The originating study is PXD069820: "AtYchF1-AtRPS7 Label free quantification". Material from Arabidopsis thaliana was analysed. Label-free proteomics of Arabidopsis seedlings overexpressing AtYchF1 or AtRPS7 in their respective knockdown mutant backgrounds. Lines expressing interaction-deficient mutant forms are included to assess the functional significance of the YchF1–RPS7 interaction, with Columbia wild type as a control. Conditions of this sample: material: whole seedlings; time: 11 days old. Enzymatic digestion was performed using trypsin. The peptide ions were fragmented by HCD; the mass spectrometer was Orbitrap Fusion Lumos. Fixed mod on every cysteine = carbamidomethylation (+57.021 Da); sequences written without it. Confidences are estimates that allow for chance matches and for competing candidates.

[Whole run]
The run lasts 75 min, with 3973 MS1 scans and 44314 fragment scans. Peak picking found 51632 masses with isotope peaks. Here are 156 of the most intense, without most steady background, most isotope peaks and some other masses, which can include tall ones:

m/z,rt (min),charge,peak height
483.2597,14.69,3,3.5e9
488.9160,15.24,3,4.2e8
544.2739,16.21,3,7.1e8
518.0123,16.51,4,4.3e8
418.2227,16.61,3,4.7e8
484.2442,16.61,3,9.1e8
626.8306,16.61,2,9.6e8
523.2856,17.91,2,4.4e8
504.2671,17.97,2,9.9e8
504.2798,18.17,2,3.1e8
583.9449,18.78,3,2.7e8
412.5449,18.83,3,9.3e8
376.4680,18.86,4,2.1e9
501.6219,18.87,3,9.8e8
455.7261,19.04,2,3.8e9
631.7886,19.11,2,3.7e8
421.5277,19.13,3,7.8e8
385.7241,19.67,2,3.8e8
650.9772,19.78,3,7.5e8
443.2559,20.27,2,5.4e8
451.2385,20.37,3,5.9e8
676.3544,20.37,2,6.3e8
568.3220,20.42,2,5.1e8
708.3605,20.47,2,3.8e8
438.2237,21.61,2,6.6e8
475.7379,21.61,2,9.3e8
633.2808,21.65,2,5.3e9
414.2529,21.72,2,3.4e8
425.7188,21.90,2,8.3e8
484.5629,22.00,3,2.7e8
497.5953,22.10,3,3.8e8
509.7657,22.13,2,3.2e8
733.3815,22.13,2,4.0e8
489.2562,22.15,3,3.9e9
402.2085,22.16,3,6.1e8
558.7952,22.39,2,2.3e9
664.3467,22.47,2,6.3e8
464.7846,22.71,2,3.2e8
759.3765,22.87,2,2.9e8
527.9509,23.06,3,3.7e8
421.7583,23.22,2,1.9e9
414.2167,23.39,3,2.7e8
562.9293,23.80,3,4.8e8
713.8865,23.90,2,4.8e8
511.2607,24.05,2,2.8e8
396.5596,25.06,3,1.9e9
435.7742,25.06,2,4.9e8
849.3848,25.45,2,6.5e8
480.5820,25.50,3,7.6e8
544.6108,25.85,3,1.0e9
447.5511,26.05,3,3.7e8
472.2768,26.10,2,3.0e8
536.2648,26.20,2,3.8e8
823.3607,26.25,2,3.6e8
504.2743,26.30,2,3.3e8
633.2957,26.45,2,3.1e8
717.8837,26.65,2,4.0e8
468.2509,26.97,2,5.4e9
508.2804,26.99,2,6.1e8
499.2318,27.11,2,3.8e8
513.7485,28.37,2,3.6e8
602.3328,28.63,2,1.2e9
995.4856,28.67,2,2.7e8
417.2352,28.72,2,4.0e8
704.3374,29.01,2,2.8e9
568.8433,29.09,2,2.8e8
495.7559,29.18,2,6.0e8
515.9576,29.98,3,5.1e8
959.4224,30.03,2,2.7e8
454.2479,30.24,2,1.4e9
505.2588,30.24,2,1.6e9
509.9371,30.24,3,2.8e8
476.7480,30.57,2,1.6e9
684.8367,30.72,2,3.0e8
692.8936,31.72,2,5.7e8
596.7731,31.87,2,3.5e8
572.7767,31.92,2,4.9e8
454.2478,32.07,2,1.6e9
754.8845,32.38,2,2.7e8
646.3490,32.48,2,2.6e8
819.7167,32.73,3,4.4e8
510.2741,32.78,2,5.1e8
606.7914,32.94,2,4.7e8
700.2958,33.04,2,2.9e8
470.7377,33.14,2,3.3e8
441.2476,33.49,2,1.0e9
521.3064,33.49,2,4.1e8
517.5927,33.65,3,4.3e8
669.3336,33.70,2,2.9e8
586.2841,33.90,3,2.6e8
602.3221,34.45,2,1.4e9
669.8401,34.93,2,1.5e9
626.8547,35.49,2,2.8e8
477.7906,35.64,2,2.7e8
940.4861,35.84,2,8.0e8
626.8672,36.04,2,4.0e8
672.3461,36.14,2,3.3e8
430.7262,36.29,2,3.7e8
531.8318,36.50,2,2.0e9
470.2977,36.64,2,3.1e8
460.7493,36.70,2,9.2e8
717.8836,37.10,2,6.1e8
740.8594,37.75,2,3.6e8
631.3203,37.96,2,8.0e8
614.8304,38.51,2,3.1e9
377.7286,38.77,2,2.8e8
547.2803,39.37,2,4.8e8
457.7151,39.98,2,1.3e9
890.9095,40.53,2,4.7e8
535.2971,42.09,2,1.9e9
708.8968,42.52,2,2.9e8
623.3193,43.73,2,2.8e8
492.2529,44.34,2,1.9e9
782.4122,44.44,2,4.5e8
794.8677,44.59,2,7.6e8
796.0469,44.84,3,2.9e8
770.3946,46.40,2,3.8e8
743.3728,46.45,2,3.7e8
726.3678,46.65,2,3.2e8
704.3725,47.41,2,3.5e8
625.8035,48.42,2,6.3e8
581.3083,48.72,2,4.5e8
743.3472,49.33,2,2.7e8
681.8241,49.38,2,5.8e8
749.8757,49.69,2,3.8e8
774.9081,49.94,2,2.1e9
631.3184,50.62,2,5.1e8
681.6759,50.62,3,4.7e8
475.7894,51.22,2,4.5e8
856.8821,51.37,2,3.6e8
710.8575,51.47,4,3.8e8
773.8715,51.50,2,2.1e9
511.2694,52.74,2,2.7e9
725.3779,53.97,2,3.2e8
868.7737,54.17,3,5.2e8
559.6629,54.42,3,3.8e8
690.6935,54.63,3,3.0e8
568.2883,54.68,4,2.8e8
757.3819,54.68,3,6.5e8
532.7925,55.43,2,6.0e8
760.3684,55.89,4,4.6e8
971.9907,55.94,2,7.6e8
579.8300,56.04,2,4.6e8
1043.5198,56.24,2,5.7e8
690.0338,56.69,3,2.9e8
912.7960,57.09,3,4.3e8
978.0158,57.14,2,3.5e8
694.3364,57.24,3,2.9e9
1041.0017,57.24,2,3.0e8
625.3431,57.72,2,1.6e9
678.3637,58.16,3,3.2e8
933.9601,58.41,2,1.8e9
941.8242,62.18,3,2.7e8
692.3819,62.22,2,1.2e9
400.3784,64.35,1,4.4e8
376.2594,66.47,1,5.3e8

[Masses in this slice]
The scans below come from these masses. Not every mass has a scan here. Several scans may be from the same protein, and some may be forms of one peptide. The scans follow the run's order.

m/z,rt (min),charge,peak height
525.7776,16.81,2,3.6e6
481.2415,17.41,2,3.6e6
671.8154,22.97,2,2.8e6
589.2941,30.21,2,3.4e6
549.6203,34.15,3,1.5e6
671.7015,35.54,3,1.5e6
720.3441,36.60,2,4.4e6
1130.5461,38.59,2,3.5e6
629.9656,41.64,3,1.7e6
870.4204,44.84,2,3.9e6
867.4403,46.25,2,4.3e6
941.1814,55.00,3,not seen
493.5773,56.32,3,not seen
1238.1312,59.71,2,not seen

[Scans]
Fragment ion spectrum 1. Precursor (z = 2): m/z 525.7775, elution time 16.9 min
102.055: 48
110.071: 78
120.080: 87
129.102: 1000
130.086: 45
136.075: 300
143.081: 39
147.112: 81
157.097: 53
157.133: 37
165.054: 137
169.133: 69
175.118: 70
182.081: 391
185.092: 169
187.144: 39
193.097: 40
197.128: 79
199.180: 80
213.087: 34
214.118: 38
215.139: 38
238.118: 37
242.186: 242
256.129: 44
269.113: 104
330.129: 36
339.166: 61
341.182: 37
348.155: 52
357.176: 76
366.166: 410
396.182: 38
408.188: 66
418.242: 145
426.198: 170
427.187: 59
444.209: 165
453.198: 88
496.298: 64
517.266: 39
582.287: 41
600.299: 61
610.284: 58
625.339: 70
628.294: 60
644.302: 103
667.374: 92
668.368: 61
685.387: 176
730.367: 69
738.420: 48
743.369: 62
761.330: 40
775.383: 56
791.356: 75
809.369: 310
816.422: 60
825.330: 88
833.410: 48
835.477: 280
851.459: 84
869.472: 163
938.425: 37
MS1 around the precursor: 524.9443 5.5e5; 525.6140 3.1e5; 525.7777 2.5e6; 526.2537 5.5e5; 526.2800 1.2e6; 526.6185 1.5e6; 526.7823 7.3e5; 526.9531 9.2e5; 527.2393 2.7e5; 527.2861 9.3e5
Possible identities:
1. LKPSATSPSY - 99%
Source protein: Protein FATTY ACID EXPORT 1, chloroplastic (FAX1, Q93V66)
Ions assigned: 136.075: imm(Y); 182.081: y1; 238.118: internal PSA-H2O; 242.186: b2; 256.129: internal PSA; 269.113: y2; 348.155: y3-H2O; 357.176: internal PSAT; 366.166: y3; 444.209: internal PSATS; 453.198: y4; 517.266: precursor-NH3^2; 667.374: b7-H2O; 685.387: b7; 791.356: y8-H2O; 809.369: y8; 851.459: b9-H2O; 869.472: b9

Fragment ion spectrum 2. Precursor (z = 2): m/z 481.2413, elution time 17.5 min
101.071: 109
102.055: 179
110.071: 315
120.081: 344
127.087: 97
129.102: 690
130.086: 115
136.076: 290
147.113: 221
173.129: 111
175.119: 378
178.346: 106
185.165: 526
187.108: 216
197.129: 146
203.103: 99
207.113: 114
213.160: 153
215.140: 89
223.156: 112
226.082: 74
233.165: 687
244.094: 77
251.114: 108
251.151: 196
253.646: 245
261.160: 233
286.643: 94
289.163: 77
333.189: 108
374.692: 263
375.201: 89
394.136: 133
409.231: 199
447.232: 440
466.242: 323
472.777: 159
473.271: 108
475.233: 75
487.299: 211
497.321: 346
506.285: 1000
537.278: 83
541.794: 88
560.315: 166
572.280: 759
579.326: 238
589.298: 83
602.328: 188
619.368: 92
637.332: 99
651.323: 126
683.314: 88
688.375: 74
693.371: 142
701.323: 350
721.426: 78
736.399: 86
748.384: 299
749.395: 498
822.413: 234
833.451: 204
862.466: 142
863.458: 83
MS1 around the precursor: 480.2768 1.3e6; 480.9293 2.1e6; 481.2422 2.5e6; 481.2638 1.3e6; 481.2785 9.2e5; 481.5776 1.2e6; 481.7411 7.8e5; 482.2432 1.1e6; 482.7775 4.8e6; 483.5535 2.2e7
Possible identities:
1. FIEPGENR - 95%
Source protein: 3-isopropylmalate dehydratase small subunit 2 (SSU2, Q9ZW84)
Ions assigned: 102.055: imm(E); 120.081: imm(F); 175.119: y1; 233.165: a2; 261.160: b2; 286.643: y5^2; 289.163: y2; 475.233: y4; 572.280: y5; 683.314: y6-H2O; 701.323: y6
Apparently also in the isolation window: HITNINELPPHR/3 at m/z 480.93, with 251.151: b2; 409.231: y3; 466.242: b4; 506.285: y4; 579.326: b5; 619.368: y5; 693.371: b6; 822.413: b7

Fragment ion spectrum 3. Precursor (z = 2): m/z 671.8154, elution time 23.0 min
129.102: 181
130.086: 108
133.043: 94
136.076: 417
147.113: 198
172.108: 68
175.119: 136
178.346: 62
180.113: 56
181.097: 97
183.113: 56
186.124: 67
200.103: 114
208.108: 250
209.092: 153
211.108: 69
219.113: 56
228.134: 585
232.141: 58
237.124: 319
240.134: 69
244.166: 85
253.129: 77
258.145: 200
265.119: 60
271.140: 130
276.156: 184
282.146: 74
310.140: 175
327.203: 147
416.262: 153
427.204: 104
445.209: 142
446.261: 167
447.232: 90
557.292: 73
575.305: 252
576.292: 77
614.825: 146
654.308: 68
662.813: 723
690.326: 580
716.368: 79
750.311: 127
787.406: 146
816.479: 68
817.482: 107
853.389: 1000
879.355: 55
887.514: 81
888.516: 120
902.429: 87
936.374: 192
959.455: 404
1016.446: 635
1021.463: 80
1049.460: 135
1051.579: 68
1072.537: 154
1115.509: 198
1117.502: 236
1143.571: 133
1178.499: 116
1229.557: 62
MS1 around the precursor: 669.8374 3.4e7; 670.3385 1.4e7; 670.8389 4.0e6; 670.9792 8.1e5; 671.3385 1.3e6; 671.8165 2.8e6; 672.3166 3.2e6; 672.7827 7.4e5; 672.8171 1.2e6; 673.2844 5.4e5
Possible identities:
1. QPTYYDEGLEK - 99%
Source protein: hypothetical protein (AT9943_LOCUS19327, A0A7G2FF25)
Ions assigned: 129.102: y1-H2O; 130.086: y1-NH3; 136.076: imm(Y); 147.113: y1; 208.108: b2-H2O; 209.092: b2-NH3; 237.124: internal TY-CO; 258.145: y2-H2O; 265.119: internal TY; 276.156: y2; 310.140: b3-NH3; 427.204: y7^2; 446.261: y4; 557.292: y5-H2O; 575.305: y5; 662.813: precursor-H2O^2; 690.326: y6; 750.311: b6-H2O; 853.389: y7; 879.355: b7-H2O; 936.374: b8-H2O; 1016.446: y8; 1049.460: b9-H2O; 1117.502: y9; 1178.499: b10-H2O
Apparently also in the isolation window: INVYYNEASGGR/2 at m/z 671.82, with 175.119: y1; 228.134: b2; 232.141: y2; 327.203: b3; 447.232: y5; 1115.509: y10; 1229.557: y11

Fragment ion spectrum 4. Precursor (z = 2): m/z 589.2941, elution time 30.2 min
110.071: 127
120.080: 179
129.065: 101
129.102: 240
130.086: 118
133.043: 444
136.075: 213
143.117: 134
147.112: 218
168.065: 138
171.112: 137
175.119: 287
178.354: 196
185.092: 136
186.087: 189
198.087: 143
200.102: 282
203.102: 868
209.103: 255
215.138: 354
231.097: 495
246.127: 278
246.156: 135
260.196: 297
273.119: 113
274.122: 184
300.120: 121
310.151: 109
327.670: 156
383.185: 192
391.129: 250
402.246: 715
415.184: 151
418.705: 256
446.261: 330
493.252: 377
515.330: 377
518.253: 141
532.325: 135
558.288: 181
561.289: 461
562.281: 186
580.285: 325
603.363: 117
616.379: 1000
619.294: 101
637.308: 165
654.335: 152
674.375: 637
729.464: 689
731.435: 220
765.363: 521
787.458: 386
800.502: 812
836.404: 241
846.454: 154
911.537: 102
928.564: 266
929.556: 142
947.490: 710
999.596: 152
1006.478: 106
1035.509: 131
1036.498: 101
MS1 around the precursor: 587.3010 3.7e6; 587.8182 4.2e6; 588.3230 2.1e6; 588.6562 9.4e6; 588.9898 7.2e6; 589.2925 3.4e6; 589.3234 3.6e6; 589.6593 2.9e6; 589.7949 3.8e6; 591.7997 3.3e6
Possible identities:
1. TECLIDGELK - 99%
Source protein: Protoporphyrinogen oxidase 1, chloroplastic (PPOX1, P55826)
Ions assigned: 129.102: y1-H2O; 130.086: y1-NH3; 133.043: imm(C(cam)); 147.112: y1; 203.102: a2; 231.097: b2; 260.196: y2; 391.129: b3; 415.184: internal IDGE; 446.261: y4; 561.289: y5; 580.285: precursor-H2O^2; 674.375: y6; 787.458: y7; 947.490: y8

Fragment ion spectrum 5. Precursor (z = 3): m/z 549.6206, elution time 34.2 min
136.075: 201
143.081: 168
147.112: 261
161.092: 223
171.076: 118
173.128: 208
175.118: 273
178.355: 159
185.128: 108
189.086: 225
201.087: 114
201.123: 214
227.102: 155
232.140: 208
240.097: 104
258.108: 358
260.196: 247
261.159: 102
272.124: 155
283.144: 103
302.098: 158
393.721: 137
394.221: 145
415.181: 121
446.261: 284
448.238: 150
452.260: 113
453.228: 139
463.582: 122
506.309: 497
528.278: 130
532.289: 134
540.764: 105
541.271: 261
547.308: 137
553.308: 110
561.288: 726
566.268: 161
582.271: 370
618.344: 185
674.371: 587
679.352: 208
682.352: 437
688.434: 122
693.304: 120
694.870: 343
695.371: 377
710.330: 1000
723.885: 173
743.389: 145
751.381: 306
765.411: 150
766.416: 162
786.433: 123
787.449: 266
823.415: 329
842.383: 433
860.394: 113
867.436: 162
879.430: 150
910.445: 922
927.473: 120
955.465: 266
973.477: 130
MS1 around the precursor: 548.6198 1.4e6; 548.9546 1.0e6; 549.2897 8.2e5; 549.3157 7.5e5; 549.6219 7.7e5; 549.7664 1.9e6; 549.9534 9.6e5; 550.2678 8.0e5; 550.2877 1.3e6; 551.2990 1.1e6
Against scan 4, this peptide measures about 469.27 Da heavier. The peaks in common include scan 4's y1, y2, y4, y5, y6 and y7. Moved by the same mass: that scan's b3 to 860.394 (b7 here).
Possible identities:
1. EAIRTECLIDGELK - 99%
Source protein: Protoporphyrinogen oxidase 1, chloroplastic (PPOX1, P55826)
Ions assigned: 147.112: y1; 201.087: b2; 260.196: y2; 302.098: internal DGE; 415.181: internal IDGE; 446.261: y4; 452.260: b4-H2O; 553.308: b5-H2O; 561.288: y5; 674.371: y6; 682.352: b6-H2O; 723.885: y12^2; 787.449: y7; 842.383: b7-H2O; 860.394: b7; 955.465: b8-H2O; 973.477: b8

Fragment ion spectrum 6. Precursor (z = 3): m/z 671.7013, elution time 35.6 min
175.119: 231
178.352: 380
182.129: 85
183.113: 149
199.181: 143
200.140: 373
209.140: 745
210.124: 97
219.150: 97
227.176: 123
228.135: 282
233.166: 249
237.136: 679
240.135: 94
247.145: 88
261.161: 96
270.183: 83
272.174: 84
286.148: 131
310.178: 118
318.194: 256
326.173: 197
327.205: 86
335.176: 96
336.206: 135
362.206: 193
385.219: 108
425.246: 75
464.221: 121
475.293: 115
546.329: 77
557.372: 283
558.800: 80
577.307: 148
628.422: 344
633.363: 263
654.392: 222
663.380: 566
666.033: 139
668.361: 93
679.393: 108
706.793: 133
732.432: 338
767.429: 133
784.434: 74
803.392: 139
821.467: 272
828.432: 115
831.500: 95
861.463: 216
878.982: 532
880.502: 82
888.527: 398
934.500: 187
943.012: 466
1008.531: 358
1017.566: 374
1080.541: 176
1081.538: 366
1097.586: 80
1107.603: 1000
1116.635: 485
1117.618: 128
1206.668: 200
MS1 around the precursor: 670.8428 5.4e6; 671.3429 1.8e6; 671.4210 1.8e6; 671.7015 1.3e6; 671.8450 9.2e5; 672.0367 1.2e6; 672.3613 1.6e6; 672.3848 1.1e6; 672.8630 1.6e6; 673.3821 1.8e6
Possible identities:
1. KQDGNILLFRPEENAIR - 90%
Source protein: Branched-chain-amino-acid aminotransferase 5, chloroplastic (BCAT5, Q9FYA6)
Ions assigned: 175.119: y1; 240.135: b2-NH3; 385.219: b7^2; 633.363: b11-NH3^2; 666.033: precursor-NH3^3; 679.393: y11^2; 821.467: y14^2; 828.432: y7; 878.982: y15^2; 934.500: y16-NH3^2; 943.012: y16^2
Apparently also in the isolation window: HVVFGQVIEGMK/2 at m/z 672.36, with 237.136: b2; 335.176: y3; 336.206: b3; 464.221: y4; 577.307: y5; 668.361: b6; 767.429: b7; 861.463: y8; 1008.531: y9; 1107.603: y10; 1206.668: y11

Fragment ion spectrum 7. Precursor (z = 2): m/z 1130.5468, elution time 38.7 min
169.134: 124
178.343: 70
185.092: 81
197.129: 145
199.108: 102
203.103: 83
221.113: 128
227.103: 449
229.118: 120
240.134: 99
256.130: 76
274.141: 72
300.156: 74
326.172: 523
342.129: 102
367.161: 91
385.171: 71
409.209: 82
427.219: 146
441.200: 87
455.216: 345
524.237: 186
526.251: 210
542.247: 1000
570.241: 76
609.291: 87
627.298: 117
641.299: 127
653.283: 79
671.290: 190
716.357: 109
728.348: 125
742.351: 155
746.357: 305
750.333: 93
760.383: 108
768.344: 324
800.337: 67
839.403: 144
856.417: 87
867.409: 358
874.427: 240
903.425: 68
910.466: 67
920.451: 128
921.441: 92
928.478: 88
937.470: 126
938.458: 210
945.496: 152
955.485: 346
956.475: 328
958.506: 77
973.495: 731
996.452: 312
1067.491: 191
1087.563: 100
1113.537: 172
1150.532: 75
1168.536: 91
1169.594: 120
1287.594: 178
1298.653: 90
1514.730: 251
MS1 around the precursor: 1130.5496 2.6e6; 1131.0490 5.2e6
Possible identities:
1. EKNTSSLNVPVETDPEVEATT - 90%
Source protein: hypothetical protein (AT9943_LOCUS19327, A0A7G2FF25)
Ions assigned: 203.103: y2-H2O; 221.113: y2; 240.134: b2-H2O; 274.141: y3-H2O; 300.156: internal VEA; 326.172: internal PVE; 342.129: internal DPE; 427.219: internal PVET; 441.200: internal DPEV; 455.216: internal PEVE; 526.251: internal PEVEA; 542.247: internal PVETD; 627.298: internal PEVEAT; 728.348: y7-H2O; 746.357: y7; 760.383: b7; 856.417: b8-H2O; 874.427: b8; 920.451: b17^2; 945.496: a9; 955.485: b9-H2O; 956.475: b9-NH3; 973.495: b9; 1287.594: y12; 1298.653: b12; 1514.730: b14

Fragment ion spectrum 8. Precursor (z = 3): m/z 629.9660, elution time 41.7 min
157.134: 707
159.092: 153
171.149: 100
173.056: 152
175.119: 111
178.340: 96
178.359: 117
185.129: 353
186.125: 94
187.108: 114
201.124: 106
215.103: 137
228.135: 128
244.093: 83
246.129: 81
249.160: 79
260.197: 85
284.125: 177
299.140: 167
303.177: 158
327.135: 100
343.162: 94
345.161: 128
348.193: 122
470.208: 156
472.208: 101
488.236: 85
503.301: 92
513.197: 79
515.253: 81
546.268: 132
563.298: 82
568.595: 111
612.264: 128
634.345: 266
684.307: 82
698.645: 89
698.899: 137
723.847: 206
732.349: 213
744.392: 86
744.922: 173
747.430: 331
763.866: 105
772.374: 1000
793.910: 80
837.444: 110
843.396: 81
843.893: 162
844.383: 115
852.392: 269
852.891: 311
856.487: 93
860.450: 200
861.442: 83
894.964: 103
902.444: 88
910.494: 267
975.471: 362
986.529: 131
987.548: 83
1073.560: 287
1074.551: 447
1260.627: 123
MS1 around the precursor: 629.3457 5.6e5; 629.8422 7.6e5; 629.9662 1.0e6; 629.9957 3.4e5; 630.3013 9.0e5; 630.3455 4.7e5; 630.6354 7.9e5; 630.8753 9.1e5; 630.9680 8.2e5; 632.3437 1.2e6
Possible identities:
1. ALCPGEWVDKWNEQR - 99%
Source protein: Cytochrome c oxidase subunit 6b-2 (COX6B-2, Q945L0) (or a close relative)
Ions assigned: 157.134: a2; 159.092: imm(W); 175.119: y1; 185.129: b2; 187.108: internal VD-CO; 215.103: internal VD; 244.093: internal NE; 284.125: internal PGE; 303.177: y2; 345.161: b3; 470.208: internal PGEW; 488.236: y7^2; 515.253: y12^3; 546.268: y4; 568.595: y13^3; 684.307: internal PGEWVD; 723.847: y11^2; 732.349: y5; 763.866: y12-NH3^2; 772.374: y12^2; 843.396: y13-H2O^2; 843.893: y13-NH3^2; 852.392: y13^2; 852.891: y13^2 M+1; 860.450: y6; 975.471: y7; 1074.551: y8; 1260.627: y9
Apparently also in the isolation window: AIYYLATDSLK/2 at m/z 629.34, with 260.197: y2; 348.193: b3; 634.345: y6; 747.430: y7; 910.494: y8; 1073.560: y9

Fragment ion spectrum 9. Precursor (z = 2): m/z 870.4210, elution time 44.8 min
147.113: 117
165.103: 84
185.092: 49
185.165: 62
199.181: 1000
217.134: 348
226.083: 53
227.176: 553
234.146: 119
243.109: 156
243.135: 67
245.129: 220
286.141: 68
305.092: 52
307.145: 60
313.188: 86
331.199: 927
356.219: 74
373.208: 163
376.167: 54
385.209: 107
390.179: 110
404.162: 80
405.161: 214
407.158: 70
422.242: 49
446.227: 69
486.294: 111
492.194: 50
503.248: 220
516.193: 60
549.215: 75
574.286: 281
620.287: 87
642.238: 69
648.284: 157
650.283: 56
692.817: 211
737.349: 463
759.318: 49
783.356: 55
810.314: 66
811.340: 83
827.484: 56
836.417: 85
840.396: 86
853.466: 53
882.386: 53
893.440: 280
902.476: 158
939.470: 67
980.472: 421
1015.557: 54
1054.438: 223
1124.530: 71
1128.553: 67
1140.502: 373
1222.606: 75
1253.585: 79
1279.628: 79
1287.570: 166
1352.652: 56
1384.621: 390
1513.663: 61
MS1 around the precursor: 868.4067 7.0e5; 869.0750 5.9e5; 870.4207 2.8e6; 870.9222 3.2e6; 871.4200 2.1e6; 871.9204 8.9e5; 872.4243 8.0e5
Possible identities:
1. LIEPFCSGVYAGDPSK - 99%
Source protein: Protoporphyrinogen oxidase 1, chloroplastic (PPOX1, P55826)
Ions assigned: 147.113: y1; 185.092: internal PS; 199.181: a2; 217.134: internal PF-CO; 227.176: b2; 234.146: y2; 243.135: internal IE; 245.129: internal PF; 305.092: internal CSG; 313.188: y3-H2O; 331.199: y3; 356.219: b3; 404.162: internal CSGV; 405.161: internal PFC; 407.158: internal YAGD; 446.227: y4; 492.194: internal PFCS; 503.248: y5; 549.215: internal PFCSG; 574.286: y6; 648.284: internal PFCSGV; 692.817: y13^2; 737.349: y7; 836.417: y8; 893.440: y9; 980.472: y10; 1140.502: y11; 1287.570: y12; 1384.621: y13; 1513.663: y14

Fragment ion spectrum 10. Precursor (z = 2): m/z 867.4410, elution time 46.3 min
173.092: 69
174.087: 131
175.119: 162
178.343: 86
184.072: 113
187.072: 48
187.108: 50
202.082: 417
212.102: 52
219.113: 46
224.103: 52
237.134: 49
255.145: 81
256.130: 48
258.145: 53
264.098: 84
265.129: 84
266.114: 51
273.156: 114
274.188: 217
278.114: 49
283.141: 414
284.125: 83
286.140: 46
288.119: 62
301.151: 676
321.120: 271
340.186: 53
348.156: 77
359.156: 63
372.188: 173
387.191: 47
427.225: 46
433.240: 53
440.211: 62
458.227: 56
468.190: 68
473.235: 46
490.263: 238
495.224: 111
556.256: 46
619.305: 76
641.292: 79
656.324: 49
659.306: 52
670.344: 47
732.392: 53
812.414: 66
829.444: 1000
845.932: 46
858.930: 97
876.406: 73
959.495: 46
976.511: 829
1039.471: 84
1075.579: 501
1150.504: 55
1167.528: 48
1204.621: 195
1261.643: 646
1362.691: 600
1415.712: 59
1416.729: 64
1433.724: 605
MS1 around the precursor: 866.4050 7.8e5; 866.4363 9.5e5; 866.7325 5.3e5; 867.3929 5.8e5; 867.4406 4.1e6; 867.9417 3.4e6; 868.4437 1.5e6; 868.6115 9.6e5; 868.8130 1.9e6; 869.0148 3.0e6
Possible identities:
1. NSVATGEVFPLESEVR - 99%
Source protein: 3-isopropylmalate dehydratase small subunit 2 (SSU2, Q9ZW84)
Ions assigned: 173.092: internal AT; 174.087: a2; 175.119: y1; 184.072: b2-H2O; 187.072: internal GE; 187.108: internal SV; 202.082: b2; 258.145: internal SVA; 273.156: a3; 274.188: y2; 283.141: b3-H2O; 284.125: b3-NH3; 286.140: internal GEV; 288.119: internal TGE; 301.151: b3; 340.186: internal PLE; 359.156: internal ATGE; 372.188: b4; 387.191: internal TGEV; 473.235: b5; 490.263: y4; 619.305: y5; 641.292: b7-H2O; 659.306: b7; 732.392: y6; 812.414: y7-NH3; 829.444: y7; 858.930: precursor-NH3^2; 976.511: y8; 1075.579: y9; 1204.621: y10; 1261.643: y11; 1362.691: y12; 1415.712: y13-H2O; 1433.724: y13

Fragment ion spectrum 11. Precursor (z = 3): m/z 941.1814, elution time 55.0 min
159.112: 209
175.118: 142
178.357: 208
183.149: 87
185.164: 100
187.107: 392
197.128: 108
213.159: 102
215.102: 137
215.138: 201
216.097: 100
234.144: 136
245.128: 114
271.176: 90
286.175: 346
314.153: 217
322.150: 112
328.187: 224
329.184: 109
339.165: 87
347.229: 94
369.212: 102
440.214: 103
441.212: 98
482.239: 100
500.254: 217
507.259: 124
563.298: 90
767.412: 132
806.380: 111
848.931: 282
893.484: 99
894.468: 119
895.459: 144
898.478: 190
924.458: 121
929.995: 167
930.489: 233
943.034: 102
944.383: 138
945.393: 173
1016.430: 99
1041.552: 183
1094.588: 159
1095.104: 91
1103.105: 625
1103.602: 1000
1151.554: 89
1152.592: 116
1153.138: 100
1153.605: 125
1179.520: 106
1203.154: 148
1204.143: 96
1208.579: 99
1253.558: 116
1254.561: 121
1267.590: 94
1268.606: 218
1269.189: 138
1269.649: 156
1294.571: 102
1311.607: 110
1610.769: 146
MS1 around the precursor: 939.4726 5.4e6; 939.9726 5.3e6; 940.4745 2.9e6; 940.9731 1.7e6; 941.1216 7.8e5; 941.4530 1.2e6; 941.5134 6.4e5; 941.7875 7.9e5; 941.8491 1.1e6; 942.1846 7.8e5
Possible identities:
1. SVVMTVPSHVASGLLRPLSESAANALSK - 60%
Source protein: Protoporphyrinogen oxidase 1, chloroplastic (PPOX1, P55826), if the peptide is right
Ions assigned: 159.112: a2; 187.107: b2; 216.097: internal ASG; 234.144: y2; 286.175: b3; 322.150: internal PSH; 329.184: y7-NH3^2; 347.229: y3; 500.254: b5-H2O; 1094.588: y22-NH3^2; 1103.105: y22^2; 1103.602: y22^2 M+1; 1203.154: y24^2

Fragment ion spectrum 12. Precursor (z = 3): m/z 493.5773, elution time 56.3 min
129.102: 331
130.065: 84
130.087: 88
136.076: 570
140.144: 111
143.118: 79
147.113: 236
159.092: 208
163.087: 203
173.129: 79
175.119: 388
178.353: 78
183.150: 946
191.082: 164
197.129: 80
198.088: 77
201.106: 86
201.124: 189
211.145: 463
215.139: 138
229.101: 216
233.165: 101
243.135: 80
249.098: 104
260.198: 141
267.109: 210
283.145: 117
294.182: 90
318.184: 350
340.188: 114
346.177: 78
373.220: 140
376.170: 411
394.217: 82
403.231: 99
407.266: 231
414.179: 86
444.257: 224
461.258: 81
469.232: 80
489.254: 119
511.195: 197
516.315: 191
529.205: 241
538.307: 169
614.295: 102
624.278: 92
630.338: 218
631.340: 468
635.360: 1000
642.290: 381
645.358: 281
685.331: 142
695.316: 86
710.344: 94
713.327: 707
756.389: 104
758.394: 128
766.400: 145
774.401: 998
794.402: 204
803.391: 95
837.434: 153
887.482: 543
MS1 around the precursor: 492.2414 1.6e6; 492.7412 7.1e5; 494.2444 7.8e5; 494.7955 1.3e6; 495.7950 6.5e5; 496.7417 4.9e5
Possible identities:
1. EHFDLAMPMFLK - 99%
Source protein: Expansin-A3 (EXPA3, O80932)
Ions assigned: 129.102: y1-H2O; 130.087: y1-NH3; 147.113: y1; 249.098: b2-H2O; 260.198: y2; 267.109: b2; 318.184: y5^2; 376.170: internal PMF; 407.266: y3; 414.179: b3; 489.254: internal PMFL; 511.195: b4-H2O; 529.205: b4; 538.307: y4; 614.295: a5; 624.278: b5-H2O; 635.360: y5; 642.290: b5; 685.331: a6; 695.316: b6-H2O; 713.327: b6; 766.400: y6; 837.434: y7

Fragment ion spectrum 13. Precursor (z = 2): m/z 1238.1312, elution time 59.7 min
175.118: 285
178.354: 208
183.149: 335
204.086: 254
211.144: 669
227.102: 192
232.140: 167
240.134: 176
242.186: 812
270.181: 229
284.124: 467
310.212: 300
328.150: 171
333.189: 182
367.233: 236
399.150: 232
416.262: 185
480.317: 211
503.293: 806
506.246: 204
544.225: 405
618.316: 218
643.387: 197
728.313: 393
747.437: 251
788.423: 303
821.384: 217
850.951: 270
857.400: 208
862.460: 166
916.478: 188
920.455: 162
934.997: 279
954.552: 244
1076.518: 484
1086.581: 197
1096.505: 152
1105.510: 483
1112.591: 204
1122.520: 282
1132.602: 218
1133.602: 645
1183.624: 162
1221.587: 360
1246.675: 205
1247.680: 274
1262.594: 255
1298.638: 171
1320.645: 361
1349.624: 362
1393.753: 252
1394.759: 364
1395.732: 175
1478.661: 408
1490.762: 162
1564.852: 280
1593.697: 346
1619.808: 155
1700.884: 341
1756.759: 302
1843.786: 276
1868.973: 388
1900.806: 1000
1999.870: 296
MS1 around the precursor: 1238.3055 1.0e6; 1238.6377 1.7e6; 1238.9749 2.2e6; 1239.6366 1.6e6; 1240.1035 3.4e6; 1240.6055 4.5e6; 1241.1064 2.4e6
Possible identities:
1. SSLTSSGYEGLFLGGNYVAGVALGR - 90%
Source protein: Protoporphyrinogen oxidase 1, chloroplastic (PPOX1, P55826)
Ions assigned: 175.118: y1; 232.140: y2; 416.262: y4; 643.387: y7; 1133.602: y12; 1393.753: y14; 1394.759: y14 M+1

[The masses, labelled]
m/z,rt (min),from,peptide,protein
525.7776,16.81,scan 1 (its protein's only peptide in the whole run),LKPSATSPSY,FAX1 (rests on one peptide)
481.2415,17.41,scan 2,FIEPGENR,SSU2
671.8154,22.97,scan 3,QPTYYDEGLEK,hypothetical protein (A0A7G2FF25)
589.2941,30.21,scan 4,TECLIDGELK,PPOX1
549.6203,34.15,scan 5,EAIRTECLIDGELK,PPOX1
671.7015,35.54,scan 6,KQDGNILLFRPEENAIR,BCAT5
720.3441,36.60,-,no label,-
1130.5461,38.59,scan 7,EKNTSSLNVPVETDPEVEATT,hypothetical protein (A0A7G2FF25)
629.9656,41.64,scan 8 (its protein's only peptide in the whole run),ALCPGEWVDKWNEQR,COX6B-2 (or a close relative) (rests on one peptide)
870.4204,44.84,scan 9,LIEPFCSGVYAGDPSK,PPOX1
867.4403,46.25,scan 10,NSVATGEVFPLESEVR,SSU2
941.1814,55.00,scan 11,SVVMTVPSHVASGLLRPLSESAANALSK (uncertain),"PPOX1, if the peptide is right"
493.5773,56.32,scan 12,EHFDLAMPMFLK,EXPA3
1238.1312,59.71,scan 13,SSLTSSGYEGLFLGGNYVAGVALGR,PPOX1

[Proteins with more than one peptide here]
- Scans 2 and 10: 2 peptides of 3-isopropylmalate dehydratase small subunit 2 (SSU2, Q9ZW84). These scans cover residues 127-134 and 179-194 of its 256 residues.
- Scans 3 and 7: 2 peptides of hypothetical protein (AT9943_LOCUS19327, A0A7G2FF25). These scans cover residues 1367-1377 and 1404-1424 of its 1424 residues.
- Scans 4, 5, 9 and 13: 4 peptides of Protoporphyrinogen oxidase 1, chloroplastic (PPOX1, P55826). These scans cover residues 210-225, 375-388 and 491-515 of its 537 residues. Scan 11 may belong here too.